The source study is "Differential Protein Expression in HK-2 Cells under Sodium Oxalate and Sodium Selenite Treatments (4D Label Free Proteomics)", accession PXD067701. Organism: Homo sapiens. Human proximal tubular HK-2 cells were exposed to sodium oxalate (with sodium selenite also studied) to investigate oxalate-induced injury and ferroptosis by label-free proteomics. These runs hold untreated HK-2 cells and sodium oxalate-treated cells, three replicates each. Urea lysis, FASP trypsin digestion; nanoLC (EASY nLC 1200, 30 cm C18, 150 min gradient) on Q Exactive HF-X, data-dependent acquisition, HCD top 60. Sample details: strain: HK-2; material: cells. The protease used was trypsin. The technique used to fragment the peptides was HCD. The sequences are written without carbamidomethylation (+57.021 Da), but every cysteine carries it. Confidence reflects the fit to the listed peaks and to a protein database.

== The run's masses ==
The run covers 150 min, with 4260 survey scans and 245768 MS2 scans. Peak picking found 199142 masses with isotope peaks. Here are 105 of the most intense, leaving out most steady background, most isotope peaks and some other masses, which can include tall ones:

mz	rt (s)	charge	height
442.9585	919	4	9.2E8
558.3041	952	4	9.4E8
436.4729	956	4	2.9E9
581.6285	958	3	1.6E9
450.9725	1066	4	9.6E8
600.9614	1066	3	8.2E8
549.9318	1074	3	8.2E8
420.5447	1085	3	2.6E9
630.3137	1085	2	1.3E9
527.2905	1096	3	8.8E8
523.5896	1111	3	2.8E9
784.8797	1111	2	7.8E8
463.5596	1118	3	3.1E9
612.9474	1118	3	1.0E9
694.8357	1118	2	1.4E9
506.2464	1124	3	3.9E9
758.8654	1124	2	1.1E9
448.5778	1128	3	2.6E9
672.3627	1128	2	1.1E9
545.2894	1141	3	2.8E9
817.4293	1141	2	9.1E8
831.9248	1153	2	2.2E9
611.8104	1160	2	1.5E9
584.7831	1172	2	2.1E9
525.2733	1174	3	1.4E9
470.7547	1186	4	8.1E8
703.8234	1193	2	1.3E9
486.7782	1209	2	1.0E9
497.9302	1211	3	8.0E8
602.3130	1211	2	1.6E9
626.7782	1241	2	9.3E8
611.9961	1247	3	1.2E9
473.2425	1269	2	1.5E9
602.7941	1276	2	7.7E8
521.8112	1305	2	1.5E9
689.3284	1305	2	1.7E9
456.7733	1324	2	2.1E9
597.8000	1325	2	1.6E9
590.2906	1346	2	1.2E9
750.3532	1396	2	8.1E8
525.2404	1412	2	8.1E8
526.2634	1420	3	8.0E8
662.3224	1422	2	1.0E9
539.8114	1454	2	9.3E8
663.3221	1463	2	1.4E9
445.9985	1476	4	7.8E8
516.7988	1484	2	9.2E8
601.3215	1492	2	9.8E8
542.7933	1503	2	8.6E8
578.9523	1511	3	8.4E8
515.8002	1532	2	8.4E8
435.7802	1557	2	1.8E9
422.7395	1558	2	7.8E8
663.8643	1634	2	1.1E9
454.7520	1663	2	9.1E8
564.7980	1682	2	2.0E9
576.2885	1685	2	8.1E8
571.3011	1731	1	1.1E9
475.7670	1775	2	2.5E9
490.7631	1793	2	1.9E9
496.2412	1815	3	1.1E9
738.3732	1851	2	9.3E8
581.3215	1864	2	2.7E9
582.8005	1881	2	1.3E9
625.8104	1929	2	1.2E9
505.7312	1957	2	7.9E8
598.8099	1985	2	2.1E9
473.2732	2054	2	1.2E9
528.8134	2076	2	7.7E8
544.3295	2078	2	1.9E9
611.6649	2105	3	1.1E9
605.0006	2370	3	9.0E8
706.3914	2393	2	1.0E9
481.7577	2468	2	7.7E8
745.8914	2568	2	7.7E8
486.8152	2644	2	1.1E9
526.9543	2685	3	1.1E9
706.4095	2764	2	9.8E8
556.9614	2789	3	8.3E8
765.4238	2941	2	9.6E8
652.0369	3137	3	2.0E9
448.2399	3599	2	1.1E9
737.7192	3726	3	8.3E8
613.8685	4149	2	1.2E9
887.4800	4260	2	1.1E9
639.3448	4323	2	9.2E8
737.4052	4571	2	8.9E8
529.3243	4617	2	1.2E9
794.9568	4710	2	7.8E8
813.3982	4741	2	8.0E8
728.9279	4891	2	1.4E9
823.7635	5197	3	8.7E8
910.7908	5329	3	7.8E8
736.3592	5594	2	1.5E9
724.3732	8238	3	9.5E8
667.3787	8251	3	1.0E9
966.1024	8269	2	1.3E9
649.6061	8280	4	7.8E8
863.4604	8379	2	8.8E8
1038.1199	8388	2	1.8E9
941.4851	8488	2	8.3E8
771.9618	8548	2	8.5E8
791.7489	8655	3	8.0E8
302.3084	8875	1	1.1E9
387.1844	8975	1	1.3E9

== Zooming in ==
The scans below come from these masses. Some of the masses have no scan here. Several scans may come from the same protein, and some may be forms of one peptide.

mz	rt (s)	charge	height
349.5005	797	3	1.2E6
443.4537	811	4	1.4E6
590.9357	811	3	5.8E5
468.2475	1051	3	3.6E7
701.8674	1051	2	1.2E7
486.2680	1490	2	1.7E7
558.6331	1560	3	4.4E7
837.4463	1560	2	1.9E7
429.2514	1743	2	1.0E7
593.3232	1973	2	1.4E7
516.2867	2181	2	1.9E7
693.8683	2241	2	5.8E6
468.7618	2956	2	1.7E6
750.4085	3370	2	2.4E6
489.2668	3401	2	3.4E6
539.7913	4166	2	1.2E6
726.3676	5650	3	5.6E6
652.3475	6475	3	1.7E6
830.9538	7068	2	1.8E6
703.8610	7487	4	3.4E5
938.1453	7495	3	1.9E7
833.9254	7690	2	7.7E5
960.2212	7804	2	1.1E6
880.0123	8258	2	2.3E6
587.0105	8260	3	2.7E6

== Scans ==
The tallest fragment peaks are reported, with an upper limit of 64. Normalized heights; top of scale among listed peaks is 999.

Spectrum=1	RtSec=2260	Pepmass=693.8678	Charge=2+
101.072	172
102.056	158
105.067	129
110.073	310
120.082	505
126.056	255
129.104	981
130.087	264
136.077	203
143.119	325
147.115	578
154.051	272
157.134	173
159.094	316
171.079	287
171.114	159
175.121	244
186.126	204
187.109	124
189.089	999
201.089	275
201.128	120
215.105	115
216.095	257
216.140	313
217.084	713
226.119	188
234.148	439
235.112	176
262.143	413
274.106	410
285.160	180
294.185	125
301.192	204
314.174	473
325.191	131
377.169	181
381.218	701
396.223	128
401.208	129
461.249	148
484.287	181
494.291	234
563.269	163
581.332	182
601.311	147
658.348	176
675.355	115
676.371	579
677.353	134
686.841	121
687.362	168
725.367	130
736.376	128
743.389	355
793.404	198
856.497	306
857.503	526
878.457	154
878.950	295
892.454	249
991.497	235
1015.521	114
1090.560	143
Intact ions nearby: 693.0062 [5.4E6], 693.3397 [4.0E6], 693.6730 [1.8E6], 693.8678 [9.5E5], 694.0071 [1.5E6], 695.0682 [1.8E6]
Peptide: APGAVVCVESEIR, probability 35%
Peak labels:
175.121 → y1
991.497 → y8
226.119 → b3
658.348 → y12++
102.056 → imm(E)
601.311 → y11-NH3++
1090.560 → y9
396.223 → b5
736.376 → b8-H2O

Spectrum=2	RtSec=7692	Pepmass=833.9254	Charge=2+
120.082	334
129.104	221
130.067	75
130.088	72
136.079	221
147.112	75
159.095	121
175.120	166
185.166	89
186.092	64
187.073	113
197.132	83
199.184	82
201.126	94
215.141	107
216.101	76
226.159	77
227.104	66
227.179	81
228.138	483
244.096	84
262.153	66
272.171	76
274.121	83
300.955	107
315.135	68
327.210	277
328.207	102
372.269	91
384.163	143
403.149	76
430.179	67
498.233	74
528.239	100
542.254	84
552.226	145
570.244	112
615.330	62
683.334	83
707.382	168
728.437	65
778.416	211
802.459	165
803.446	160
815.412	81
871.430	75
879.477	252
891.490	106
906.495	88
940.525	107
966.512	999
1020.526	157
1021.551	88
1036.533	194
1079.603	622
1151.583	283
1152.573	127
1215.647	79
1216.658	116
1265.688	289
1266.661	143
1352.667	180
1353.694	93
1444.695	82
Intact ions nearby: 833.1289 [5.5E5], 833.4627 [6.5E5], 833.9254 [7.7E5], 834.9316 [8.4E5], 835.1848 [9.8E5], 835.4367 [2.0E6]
Peptide: EGGASWLSTAANFLSR, probability 99%
Peak labels:
966.512 → y9
1079.603 → y10
120.082 → imm(F)
1265.688 → y11
879.477 → y8
778.416 → y7
707.382 → y6
175.120 → y1
159.095 → imm(W)
187.073 → b2
570.244 → b6-H2O
244.096 → b3
683.334 → b7-H2O
216.101 → a3
315.135 → b4
262.153 → y2

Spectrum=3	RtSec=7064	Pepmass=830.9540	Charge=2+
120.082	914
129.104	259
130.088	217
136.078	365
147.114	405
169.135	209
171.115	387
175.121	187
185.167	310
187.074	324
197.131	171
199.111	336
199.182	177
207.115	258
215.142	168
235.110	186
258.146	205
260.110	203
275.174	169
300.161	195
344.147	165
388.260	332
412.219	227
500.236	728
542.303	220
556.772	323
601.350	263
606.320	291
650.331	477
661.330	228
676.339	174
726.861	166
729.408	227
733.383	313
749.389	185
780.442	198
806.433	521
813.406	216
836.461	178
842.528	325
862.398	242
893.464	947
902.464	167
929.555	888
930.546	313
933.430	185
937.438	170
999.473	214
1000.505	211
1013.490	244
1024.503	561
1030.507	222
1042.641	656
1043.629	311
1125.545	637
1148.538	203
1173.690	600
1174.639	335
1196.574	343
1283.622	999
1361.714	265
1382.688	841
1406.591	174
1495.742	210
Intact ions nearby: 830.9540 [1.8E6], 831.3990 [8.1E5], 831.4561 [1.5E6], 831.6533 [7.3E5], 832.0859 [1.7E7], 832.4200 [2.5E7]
Peptide: GELGMMLSLQNVIQK, probability 99%
Peak labels:
929.555 → y8
1042.641 → y9
1173.690 → y10
147.114 → y1
388.260 → y3
842.528 → y7
187.074 → b2
129.104 → y1-H2O
729.408 → y13-NH3++
130.088 → y1-NH3
258.146 → y2-NH3
300.161 → b3
275.174 → y2

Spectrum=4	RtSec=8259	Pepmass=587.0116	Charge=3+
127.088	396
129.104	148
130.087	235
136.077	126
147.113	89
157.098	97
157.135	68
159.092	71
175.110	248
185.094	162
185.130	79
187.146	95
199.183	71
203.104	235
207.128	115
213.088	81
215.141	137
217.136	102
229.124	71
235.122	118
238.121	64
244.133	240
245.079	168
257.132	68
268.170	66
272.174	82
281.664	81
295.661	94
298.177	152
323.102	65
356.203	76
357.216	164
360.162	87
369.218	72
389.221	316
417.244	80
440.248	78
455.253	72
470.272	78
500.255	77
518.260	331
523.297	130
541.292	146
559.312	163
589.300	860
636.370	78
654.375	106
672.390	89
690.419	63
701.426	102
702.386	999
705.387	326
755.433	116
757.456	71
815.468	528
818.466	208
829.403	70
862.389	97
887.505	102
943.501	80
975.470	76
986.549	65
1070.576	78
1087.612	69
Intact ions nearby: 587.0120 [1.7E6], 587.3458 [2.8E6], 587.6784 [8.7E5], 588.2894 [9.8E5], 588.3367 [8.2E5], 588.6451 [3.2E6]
Peptide: TTLTAAITK[Carbamyl]ILAEGGGAK, probability 90%
Peak labels:
702.386 → y8
589.300 → y7
815.468 → y9
518.260 → y6
389.221 → y5
175.110 → a2
244.133 → internal TAA
130.087 → y1-NH3
203.104 → b2
357.216 → internal LTAA
559.312 → b6
185.094 → b2-H2O
298.177 → b3-H2O
129.104 → y1-H2O
541.292 → b6-H2O
215.141 → internal TL
755.433 → b8-H2O
654.375 → b7-H2O
187.146 → internal TL-CO
672.390 → b7
147.113 → y1
417.244 → b4
185.130 → internal AI
636.370 → y13++
470.272 → b5-H2O
1070.576 → y11-NH3
500.255 → y6-H2O
1087.612 → y11
157.135 → internal AI-CO
986.549 → y10

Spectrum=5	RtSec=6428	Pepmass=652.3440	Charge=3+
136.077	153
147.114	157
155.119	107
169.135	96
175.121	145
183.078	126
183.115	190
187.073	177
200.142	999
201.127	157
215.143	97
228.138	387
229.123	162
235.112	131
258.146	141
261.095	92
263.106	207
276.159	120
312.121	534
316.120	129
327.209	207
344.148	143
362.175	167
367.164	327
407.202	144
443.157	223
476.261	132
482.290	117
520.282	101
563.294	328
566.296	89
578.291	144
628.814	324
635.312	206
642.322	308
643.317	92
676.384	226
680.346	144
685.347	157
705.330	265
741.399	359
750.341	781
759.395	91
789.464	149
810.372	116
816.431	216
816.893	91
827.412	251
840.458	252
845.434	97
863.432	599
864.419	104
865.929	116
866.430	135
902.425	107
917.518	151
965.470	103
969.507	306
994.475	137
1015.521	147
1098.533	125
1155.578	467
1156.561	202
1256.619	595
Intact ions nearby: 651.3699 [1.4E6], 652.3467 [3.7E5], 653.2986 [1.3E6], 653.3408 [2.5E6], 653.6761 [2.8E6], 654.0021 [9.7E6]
Peptide: unidentified

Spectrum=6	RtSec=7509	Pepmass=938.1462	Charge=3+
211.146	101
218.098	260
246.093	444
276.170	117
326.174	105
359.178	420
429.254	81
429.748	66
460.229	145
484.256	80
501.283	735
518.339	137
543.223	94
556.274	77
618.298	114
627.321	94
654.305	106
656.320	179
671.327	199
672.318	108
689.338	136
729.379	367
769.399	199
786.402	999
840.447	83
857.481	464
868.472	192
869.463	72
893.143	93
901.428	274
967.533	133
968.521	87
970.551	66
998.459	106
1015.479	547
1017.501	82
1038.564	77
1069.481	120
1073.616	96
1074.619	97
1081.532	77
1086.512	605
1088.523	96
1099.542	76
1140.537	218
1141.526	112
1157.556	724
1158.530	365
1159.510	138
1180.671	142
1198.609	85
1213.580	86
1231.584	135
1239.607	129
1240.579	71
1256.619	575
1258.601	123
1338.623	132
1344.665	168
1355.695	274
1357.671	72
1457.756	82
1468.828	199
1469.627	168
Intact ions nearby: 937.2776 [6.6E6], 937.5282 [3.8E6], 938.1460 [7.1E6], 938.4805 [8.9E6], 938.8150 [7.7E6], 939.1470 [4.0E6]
Peptide: NMITGTAPLDGCILVVAANDGPMPQTR, probability 99%
Peak labels:
786.402 → y7
501.283 → y4
1157.556 → y11
1086.512 → y10
1256.619 → y12
1015.479 → y9
246.093 → b2
359.178 → b3
729.379 → y6
901.428 → y8
1355.695 → y13
218.098 → a2
671.327 → b7-H2O
460.229 → b4
689.338 → b7
1069.481 → y10-NH3
276.170 → y2
618.298 → b6
326.174 → internal PLD
211.146 → internal PL
484.256 → y4-NH3

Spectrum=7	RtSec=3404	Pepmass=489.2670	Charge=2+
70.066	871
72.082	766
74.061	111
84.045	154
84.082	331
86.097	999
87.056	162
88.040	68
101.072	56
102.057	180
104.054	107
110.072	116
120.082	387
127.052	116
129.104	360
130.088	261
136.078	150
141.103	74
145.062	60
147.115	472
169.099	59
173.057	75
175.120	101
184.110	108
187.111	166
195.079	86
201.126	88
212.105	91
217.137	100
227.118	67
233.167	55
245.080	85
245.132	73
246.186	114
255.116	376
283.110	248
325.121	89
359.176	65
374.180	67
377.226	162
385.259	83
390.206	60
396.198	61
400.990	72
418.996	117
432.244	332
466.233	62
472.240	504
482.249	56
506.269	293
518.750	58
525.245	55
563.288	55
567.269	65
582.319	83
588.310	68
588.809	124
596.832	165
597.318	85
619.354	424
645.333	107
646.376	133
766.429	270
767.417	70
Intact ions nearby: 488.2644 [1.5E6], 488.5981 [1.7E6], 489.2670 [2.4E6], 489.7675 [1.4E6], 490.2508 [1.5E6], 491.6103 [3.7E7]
Peptide: NPFLEMVK, probability 99%
Peak labels:
86.097 → imm(L/I)
70.066 → imm(P)
72.082 → imm(V)
147.115 → y1
619.354 → y5
120.082 → imm(F)
129.104 → y1-H2O
432.244 → y7++
84.082 → imm(K-NH3)
506.269 → y4
766.429 → y6
130.088 → y1-NH3
102.057 → imm(E)
87.056 → a1
377.226 → y3
84.045 → imm(E-H2O)
246.186 → y2
184.110 → a2
104.054 → imm(M)
217.137 → internal PF-CO
212.105 → b2
195.079 → b2-NH3
245.132 → internal PF
374.180 → internal LEM
359.176 → b3
390.206 → internal FLE

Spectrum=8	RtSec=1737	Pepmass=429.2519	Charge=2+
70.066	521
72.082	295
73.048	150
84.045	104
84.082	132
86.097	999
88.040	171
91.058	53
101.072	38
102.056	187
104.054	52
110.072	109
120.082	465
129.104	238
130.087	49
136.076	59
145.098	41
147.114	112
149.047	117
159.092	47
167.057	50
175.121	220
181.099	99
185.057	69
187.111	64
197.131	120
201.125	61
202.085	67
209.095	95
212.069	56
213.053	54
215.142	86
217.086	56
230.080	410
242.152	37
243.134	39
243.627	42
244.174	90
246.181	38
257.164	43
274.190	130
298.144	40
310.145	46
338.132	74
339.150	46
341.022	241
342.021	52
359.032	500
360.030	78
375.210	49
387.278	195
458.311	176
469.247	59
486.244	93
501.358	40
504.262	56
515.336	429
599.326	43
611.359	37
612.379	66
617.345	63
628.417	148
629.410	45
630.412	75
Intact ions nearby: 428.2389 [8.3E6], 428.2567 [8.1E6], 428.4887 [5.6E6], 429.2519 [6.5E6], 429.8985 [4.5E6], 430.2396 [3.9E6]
Peptide: DNLGALVR, probability 99%
Peak labels:
86.097 → imm(L/I)
515.336 → y5
230.080 → b2
72.082 → imm(V)
175.121 → y1
387.278 → y3
458.311 → y4
88.040 → a1
628.417 → y6
274.190 → y2
202.085 → a2
212.069 → b2-H2O
213.053 → b2-NH3
257.164 → y2-NH3
242.152 → internal LGA

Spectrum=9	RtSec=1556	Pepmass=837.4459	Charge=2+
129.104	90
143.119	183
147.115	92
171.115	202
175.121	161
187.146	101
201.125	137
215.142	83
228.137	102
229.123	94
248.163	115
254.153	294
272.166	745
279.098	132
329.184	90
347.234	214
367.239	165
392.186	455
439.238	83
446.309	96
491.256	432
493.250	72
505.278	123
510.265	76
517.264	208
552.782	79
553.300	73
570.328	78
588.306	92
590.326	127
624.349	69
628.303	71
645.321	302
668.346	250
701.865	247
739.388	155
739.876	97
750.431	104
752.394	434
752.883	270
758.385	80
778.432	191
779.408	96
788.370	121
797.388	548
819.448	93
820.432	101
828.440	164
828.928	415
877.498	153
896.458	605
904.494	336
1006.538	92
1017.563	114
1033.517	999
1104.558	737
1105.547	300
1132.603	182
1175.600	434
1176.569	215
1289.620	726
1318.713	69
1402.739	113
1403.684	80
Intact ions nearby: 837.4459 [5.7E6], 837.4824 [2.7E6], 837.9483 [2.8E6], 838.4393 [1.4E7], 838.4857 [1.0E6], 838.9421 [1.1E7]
Peptide: GITINAAHVEYSTAAR, probability 99%
Peak labels:
1033.517 → y9
272.166 → b3
1104.558 → y10
896.458 → y8
797.388 → y7
392.186 → internal VEY
1175.600 → y11
752.394 → y14++
828.928 → prec-NH3++
645.321 → y12++
254.153 → b3-H2O
668.346 → y6
701.865 → y13++
517.264 → y9++
171.115 → b2
778.432 → b8
143.119 → a2
367.239 → b4-H2O
828.440 → prec-H2O++
175.121 → y1
877.498 → b9
201.125 → internal VE-CO
505.278 → y5
1402.739 → y13
750.431 → a8
228.137 → internal IN
187.146 → internal IT-CO
229.123 → internal VE
588.306 → y11++
1006.538 → b10
329.184 → internal TIN
215.142 → internal IT
552.782 → y10++
570.328 → b6
553.300 → b6-NH3
624.349 → b7-NH3

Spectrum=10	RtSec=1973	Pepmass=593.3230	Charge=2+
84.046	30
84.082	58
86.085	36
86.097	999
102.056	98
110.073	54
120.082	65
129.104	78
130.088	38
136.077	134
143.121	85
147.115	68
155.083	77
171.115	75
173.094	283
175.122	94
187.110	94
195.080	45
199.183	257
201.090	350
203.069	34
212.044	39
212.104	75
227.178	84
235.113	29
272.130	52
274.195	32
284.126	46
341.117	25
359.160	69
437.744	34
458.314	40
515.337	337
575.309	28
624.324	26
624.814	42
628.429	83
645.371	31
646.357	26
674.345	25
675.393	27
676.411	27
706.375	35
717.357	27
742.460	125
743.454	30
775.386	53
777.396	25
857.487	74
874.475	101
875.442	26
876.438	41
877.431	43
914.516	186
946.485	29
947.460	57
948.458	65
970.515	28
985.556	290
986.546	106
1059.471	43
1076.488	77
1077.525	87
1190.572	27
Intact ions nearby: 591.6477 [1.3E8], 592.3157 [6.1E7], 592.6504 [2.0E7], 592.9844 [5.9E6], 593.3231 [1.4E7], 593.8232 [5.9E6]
Against scan 8, the neutral mass is about 328.14 Da heavier. Shared peaks include scan 8's y1, y2, y4, y5 and y6.
Peptide: AEAGDNLGALVR, probability 99%
Peak labels:
86.097 → imm(L/I)
201.090 → b2
515.337 → y5
985.556 → y10
173.094 → a2
914.516 → y9
742.460 → y7
102.056 → imm(E)
175.122 → y1
143.121 → internal LG-CO
628.429 → y6
171.115 → internal LG
857.487 → y8
272.130 → b3
458.314 → y4
274.195 → y2
84.046 → imm(E-H2O)

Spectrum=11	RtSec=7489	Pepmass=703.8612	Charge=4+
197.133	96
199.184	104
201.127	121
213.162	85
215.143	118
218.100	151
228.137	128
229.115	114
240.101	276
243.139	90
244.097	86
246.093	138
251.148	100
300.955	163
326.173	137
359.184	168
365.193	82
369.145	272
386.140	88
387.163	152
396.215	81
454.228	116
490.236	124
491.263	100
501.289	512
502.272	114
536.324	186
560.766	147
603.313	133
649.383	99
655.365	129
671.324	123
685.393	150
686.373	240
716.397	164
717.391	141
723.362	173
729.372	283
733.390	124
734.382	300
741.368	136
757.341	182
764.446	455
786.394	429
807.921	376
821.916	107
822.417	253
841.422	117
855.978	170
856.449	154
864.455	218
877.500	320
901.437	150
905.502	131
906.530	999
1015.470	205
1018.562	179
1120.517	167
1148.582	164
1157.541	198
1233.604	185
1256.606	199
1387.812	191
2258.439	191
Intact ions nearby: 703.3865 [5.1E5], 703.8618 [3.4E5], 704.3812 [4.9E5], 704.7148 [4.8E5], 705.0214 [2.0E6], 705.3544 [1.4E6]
The same neutral mass as scan 6, at another charge and at about the same time. The peaks in common include that scan's b2, b3, y4, y6, y8, y9, y11 and y12.
Peptide: NMITGTAPLDGCILVVAANDGPMPQTR, probability 90%
Peak labels:
501.289 → y4
786.394 → b8
729.372 → y6
1015.470 → y9
1256.606 → y12
1157.541 → y11
359.184 → b3
1148.582 → y22++
218.100 → a2
901.437 → y8
246.093 → b2
671.324 → b7-H2O
251.148 → y4++
365.193 → y6++

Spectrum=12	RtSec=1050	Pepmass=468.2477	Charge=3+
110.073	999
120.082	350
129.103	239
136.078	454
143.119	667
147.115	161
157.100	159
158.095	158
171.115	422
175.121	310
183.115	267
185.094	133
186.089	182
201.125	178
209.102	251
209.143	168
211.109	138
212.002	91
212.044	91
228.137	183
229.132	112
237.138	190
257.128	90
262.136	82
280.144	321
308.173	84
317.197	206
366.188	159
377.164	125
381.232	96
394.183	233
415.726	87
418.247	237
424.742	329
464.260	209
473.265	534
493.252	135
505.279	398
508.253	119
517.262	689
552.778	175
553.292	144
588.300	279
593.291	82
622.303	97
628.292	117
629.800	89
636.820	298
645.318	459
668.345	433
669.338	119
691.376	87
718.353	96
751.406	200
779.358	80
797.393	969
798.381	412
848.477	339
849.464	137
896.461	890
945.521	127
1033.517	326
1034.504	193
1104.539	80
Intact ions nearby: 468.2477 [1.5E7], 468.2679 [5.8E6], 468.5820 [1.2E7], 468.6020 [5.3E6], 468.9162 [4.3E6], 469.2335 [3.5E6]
Relative to scan 9, the neutral mass is about 271.16 Da lighter. Recurring here: scan 9's y6, y7, y8, y9, y9++, y10++, y11++ and y12++.
Peptide: INAAHVEYSTAAR, probability 99%
Peak labels:
110.073 → imm(H)
797.393 → y7
896.461 → y8
517.262 → y9++
645.318 → y12++
136.078 → imm(Y)
668.345 → y6
505.279 → y5
1033.517 → y9
280.144 → internal AAH
175.121 → y1
588.300 → y11++
418.247 → y4
317.197 → y3
237.138 → internal HV
228.137 → b2
186.089 → internal NA
552.778 → y10++
209.143 → internal HV-CO
158.095 → y1-NH3
211.109 → b2-NH3
508.253 → y9-H2O++
229.132 → y2-NH3
718.353 → b7-NH3
257.128 → internal NAA
308.173 → internal AHV

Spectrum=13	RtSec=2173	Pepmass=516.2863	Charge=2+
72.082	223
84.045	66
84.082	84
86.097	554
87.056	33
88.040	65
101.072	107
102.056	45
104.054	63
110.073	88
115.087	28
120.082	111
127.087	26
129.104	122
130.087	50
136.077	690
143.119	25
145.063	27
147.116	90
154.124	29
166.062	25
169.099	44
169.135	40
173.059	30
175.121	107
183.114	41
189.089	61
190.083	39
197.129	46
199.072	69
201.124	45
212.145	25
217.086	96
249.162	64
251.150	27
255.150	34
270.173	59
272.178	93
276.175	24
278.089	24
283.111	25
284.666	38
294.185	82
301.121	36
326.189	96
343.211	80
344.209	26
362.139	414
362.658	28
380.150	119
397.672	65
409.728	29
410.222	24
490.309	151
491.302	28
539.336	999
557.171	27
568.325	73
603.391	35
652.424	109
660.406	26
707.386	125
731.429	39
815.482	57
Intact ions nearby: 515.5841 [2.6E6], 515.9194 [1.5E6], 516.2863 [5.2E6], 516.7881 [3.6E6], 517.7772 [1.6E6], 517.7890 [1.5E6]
Peptide: DTYIPVPAR, probability 95%
Peak labels:
539.336 → y5
136.077 → imm(Y)
86.097 → imm(L/I)
362.139 → b3-H2O
72.082 → imm(V)
380.150 → b3
652.424 → y6
175.121 → y1
326.189 → y3-NH3
217.086 → b2
294.185 → internal PVP
343.211 → y3
199.072 → b2-H2O
88.040 → a1
189.089 → a2
270.173 → y5++
815.482 → y7
197.129 → internal PV
169.099 → internal PA
169.135 → internal PV-CO

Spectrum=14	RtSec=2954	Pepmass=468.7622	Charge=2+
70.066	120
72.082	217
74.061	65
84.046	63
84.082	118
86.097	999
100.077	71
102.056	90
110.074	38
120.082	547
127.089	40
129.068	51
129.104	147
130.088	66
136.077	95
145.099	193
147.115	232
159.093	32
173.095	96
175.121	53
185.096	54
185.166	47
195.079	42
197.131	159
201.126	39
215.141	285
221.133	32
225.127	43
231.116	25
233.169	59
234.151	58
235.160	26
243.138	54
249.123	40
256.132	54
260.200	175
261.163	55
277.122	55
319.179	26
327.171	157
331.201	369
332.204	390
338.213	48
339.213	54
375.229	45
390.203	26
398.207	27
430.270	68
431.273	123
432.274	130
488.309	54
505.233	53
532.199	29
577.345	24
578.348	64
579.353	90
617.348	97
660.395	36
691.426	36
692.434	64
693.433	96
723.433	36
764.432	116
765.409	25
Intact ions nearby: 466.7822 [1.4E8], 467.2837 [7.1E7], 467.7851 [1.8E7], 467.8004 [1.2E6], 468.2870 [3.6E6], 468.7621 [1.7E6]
Peptide: ATFEIDLK, probability 99%
Peak labels:
86.097 → imm(L/I)
120.082 → imm(F)
147.115 → y1
145.099 → a2
260.200 → y2
129.104 → y1-H2O
84.082 → imm(K-NH3)
764.432 → y6
617.348 → y5
173.095 → b2
102.056 → imm(E)
130.088 → y1-NH3
74.061 → imm(T)
84.046 → imm(E-H2O)
488.309 → y4
505.233 → internal FEID
375.229 → y3

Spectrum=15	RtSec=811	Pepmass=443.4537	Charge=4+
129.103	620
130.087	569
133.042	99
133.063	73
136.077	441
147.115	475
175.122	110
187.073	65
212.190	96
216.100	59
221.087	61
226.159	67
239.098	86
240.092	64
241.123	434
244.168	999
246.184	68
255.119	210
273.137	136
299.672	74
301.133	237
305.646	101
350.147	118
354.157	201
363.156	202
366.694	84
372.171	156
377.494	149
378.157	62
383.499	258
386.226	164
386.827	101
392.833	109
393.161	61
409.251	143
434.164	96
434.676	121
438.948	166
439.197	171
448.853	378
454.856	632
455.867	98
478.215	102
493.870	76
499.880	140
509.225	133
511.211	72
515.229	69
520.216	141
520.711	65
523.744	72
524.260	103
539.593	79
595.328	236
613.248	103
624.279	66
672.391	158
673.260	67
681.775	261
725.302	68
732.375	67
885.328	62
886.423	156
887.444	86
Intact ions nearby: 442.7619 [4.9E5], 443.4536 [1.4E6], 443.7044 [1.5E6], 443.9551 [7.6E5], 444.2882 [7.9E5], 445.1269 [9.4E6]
Peptide: HYAHTDCPGHADYVK, probability 99%
Peak labels:
454.856 → b12+++
129.103 → y1-H2O
130.087 → y1-NH3
147.115 → y1
136.077 → imm(Y)
681.775 → b12++
301.133 → b2
255.119 → b4++
363.156 → b6++
354.157 → b3-H2O
439.197 → prec-NH3++++
438.948 → prec-H2O++++
372.171 → b3
409.251 → y3
520.216 → b9++
273.137 → a2
509.225 → b4
392.833 → b10+++
305.646 → b5++
434.164 → b7-H2O++
366.694 → y6++
523.744 → y9++
511.211 → b9-H2O++
515.229 → y9-NH3++
246.184 → y2
725.302 → b6
732.375 → y6
187.073 → internal AD
885.328 → b7

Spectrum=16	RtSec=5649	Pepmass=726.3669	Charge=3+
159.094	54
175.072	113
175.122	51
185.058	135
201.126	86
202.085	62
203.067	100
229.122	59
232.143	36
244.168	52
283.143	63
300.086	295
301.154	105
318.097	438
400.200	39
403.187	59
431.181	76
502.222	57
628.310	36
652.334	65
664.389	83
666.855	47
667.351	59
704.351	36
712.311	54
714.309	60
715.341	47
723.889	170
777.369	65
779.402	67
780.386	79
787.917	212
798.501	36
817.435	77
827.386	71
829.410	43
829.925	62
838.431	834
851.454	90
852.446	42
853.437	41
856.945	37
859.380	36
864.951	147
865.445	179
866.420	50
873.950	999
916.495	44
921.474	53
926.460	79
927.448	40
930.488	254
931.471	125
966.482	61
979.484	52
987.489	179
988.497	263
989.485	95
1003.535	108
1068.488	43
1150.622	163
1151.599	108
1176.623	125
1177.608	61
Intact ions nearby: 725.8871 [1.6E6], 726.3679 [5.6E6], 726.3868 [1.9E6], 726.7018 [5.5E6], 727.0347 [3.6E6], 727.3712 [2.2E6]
Peptide: DSDLATQNRPLWQCFLGR, probability 99%
Peak labels:
873.950 → y14++
838.431 → y13++
318.097 → b3
300.086 → b3-H2O
930.488 → y15++
787.917 → y12++
865.445 → y14-NH3++
723.889 → y11++
864.951 → y14-H2O++
185.058 → b2-H2O
1176.623 → y9
175.072 → a2
203.067 → b2
201.126 → internal DL-CO
780.386 → y6
431.181 → b4
779.402 → y12-NH3++
652.334 → y5
829.925 → y13-NH3++
966.482 → y7
714.309 → b7-NH3
229.122 → internal DL
403.187 → a4
502.222 → b5
159.094 → imm(W)
921.474 → y15-H2O++
979.484 → y16-NH3++
175.122 → y1
666.855 → y10++
829.410 → y13-H2O++
232.143 → y2
Likely co-fragmented peptide: NSVFSVLDEEIAK [z=2] - b2 202.085, b3 301.154, y6 704.351, y7 817.435, y9 1003.535

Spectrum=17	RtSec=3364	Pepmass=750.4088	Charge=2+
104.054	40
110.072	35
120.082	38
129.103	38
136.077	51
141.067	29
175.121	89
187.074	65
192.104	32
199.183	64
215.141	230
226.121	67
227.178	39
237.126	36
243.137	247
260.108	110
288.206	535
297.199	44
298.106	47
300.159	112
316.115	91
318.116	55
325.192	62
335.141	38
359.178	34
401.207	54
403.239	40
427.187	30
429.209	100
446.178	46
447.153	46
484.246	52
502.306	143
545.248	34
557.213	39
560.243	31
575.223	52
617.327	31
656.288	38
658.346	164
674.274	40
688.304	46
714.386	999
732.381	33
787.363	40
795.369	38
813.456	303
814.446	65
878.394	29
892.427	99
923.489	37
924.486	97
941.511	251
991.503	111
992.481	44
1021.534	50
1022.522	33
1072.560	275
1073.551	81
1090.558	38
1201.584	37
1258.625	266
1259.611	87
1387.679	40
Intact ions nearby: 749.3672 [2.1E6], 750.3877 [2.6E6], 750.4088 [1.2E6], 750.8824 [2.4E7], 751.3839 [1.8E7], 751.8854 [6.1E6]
Peptide: IAPGAVVCVESEIR, probability 99%
Peak labels:
714.386 → y6-H2O
288.206 → y2
1072.560 → y9-H2O
658.346 → y12++
991.503 → y8
892.427 → y7
175.121 → y1
1073.551 → y9-NH3
226.121 → internal APG
325.192 → internal PGAV
1090.558 → y9
1201.584 → y11-NH3
359.178 → internal VVC
Likely co-fragmented peptide: IEGEMQVPDVDIR [z=2] - b2 243.137, b3 300.159, y4 502.306, b5 560.243, y5 617.327, b6 688.304, y7 813.456, y8 941.511, y11 1258.625

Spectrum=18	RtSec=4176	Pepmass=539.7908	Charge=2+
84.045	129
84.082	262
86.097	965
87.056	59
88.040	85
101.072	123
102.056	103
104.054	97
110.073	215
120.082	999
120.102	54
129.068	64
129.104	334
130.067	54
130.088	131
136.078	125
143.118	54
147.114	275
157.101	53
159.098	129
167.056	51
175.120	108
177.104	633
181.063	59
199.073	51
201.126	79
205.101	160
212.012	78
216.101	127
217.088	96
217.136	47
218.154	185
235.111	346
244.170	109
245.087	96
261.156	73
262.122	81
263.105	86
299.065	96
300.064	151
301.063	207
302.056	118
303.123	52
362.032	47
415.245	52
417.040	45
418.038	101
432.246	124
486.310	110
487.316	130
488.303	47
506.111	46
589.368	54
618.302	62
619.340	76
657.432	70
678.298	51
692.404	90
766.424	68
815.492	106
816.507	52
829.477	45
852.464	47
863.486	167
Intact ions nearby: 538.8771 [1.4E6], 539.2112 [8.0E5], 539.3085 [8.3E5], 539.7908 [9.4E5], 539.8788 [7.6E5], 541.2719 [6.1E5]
Relative to scan 7, the neutral mass is about 101.05 Da heavier. Shared peaks include scan 7's y1, y5, y6 and y7++.
Peptide: TNPFLEMVK, probability 65%
Peak labels:
120.082 → imm(F)
86.097 → imm(L/I)
129.104 → y1-H2O
147.114 → y1
84.082 → imm(K-NH3)
863.486 → y7
130.088 → y1-NH3
84.045 → imm(E-H2O)
216.101 → b2
432.246 → y7++
102.056 → imm(E)
104.054 → imm(M)
619.340 → y5
766.424 → y6
618.302 → internal PFLEM
87.056 → imm(N)
199.073 → b2-NH3

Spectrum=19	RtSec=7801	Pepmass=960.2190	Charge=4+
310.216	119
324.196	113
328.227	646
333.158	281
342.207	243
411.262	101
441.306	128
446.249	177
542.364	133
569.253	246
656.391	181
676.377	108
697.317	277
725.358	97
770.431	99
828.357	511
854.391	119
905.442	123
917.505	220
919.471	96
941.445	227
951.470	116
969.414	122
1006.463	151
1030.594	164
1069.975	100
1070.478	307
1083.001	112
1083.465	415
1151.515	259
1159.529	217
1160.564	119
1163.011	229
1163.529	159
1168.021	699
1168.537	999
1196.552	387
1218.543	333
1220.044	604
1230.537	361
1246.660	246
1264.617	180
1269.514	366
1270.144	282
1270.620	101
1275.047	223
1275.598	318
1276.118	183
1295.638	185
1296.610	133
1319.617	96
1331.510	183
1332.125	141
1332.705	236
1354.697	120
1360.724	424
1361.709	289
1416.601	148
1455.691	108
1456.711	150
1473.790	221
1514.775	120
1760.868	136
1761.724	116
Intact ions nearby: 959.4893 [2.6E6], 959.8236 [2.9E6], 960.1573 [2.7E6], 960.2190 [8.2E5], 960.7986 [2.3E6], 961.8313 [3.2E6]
Peptide: LAQEPCYHEIITPEQFQLCALVINDECYQVR at M+1, probability 30%; or LAQEPCYHEIITPEQFQ[Deamidated]LCALVINDECYQVR, probability 15%
Peak labels, taking the likeliest candidate:
1083.465 → y8
1196.552 → y9
1295.638 → y10
905.442 → b15++
969.414 → y7
854.391 → y6
1455.691 → b12
725.358 → y5

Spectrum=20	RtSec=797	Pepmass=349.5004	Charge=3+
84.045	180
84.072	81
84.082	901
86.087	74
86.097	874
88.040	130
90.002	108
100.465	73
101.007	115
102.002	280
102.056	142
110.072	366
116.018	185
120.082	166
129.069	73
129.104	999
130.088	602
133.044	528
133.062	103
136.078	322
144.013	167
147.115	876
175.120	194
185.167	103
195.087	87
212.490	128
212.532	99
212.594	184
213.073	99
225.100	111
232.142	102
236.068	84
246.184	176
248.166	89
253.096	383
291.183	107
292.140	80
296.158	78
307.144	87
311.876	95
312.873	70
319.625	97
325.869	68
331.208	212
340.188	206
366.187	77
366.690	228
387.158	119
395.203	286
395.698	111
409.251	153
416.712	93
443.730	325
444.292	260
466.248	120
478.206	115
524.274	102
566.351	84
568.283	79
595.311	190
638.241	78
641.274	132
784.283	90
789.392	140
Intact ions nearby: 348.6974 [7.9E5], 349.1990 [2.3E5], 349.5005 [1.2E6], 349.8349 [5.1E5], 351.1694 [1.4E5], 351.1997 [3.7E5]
Against scan 15, the neutral mass is about 724.31 Da lighter. Shared peaks include that scan's y1, y2, y3 and y6++. Moved by the same mass, divided by the ion's charge: that scan's b12++ to 319.625 (b6++ here).
Peptide: CPGHADYVK, probability 99%
Peak labels:
129.104 → y1-H2O
84.082 → imm(K-NH3)
147.115 → y1
130.088 → y1-NH3
133.044 → a1
110.072 → imm(H)
443.730 → y8++
136.078 → imm(Y)
395.203 → y7++
366.690 → y6++
595.311 → y5
246.184 → y2
409.251 → y3
789.392 → y7
641.274 → internal PGHADY
88.040 → imm(D)
478.206 → internal PGHAD
524.274 → y4
319.625 → b6++
638.241 → b6
296.158 → y8+++

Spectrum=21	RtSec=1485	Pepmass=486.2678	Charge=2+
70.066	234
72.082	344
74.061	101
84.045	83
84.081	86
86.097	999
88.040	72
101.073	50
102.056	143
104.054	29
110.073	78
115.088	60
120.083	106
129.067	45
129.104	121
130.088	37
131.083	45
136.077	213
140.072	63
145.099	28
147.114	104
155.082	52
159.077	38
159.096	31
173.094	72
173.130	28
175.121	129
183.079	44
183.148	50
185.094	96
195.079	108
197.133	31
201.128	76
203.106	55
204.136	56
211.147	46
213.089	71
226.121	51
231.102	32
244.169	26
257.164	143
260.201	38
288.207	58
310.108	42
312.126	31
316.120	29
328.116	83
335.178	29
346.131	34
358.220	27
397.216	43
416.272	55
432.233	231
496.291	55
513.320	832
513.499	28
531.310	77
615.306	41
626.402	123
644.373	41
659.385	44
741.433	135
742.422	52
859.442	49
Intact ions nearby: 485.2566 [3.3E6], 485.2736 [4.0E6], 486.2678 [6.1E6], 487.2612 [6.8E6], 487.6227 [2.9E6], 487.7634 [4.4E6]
Peptide: ETDLPQIR, probability 98%
Peak labels:
86.097 → imm(L/I)
513.320 → y4
70.066 → imm(P)
102.056 → a1
257.164 → y4++
741.433 → y6
175.121 → y1
626.402 → y5
74.061 → imm(T)
84.045 → imm(E-H2O)
328.116 → b3-H2O
88.040 → imm(D)
213.089 → b2-H2O
288.207 → y2
416.272 → y3
203.106 → a2
496.291 → y4-NH3
226.121 → internal PQ
101.073 → imm(Q)
211.147 → internal LP
346.131 → b3
231.102 → b2

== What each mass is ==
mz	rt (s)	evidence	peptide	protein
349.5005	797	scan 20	CPGHADYVK	TUFM
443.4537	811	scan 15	HYAHTDCPGHADYVK	TUFM
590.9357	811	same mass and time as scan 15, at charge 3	HYAHTDCPGHADYVK	TUFM
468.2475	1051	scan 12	INAAHVEYSTAAR	TUFM
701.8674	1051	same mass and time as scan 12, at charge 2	INAAHVEYSTAAR	TUFM
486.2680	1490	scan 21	ETDLPQIR	PDS5A
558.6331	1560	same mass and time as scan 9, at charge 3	GITINAAHVEYSTAAR	TUFM
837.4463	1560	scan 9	GITINAAHVEYSTAAR	TUFM
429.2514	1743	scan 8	DNLGALVR	TUFM
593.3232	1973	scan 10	AEAGDNLGALVR	TUFM
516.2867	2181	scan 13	DTYIPVPAR	TUFM
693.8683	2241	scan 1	APGAVVCVESEIR (only a guess)	DCTN6, if the peptide is right
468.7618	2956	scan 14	ATFEIDLK	DENR
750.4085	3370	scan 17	IAPGAVVCVESEIR	DCTN6
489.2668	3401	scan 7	NPFLEMVK	PDS5A
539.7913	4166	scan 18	TNPFLEMVK (uncertain)	PDS5A, if the peptide is right
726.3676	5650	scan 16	DSDLATQNRPLWQCFLGR	PDS5A
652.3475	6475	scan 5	unlabelled	-
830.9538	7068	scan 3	GELGMMLSLQNVIQK	ARMC1
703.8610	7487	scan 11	NMITGTAPLDGCILVVAANDGPMPQTR	TUFM
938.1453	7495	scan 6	NMITGTAPLDGCILVVAANDGPMPQTR	TUFM
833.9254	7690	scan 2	EGGASWLSTAANFLSR	ARMC1
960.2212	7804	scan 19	LAQEPCYHEIITPEQFQLCALVINDECYQVR at M+1 (only a guess)	PDS5A, if the peptide is right
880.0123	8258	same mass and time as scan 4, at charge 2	TTLTAAITK[Carbamyl]ILAEGGGAK	TUFM
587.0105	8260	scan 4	TTLTAAITK[Carbamyl]ILAEGGGAK	TUFM

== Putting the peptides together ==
- Scans 2 and 3: 2 peptides of Armadillo repeat-containing protein 1 (ARMC1, Q9NVT9). These scans cover residues 78-92 and 263-278 of its 282 residues.
- Scans 4, 6, 8, 9, 10, 11, 12, 13, 15 and 20: 9 peptides of Elongation factor Tu, mitochondrial (TUFM, P49411). These scans cover residues 74-91, 108-165, 247-255 and 319-330 of its 455 residues.
- Scans 7, 16 and 21: 3 peptides of Sister chromatid cohesion protein PDS5 homolog A (PDS5A, Q29RF7). These scans cover residues 314-331, 605-612 and 710-717 of its 1337 residues. Scans 18 and 19 may belong here too.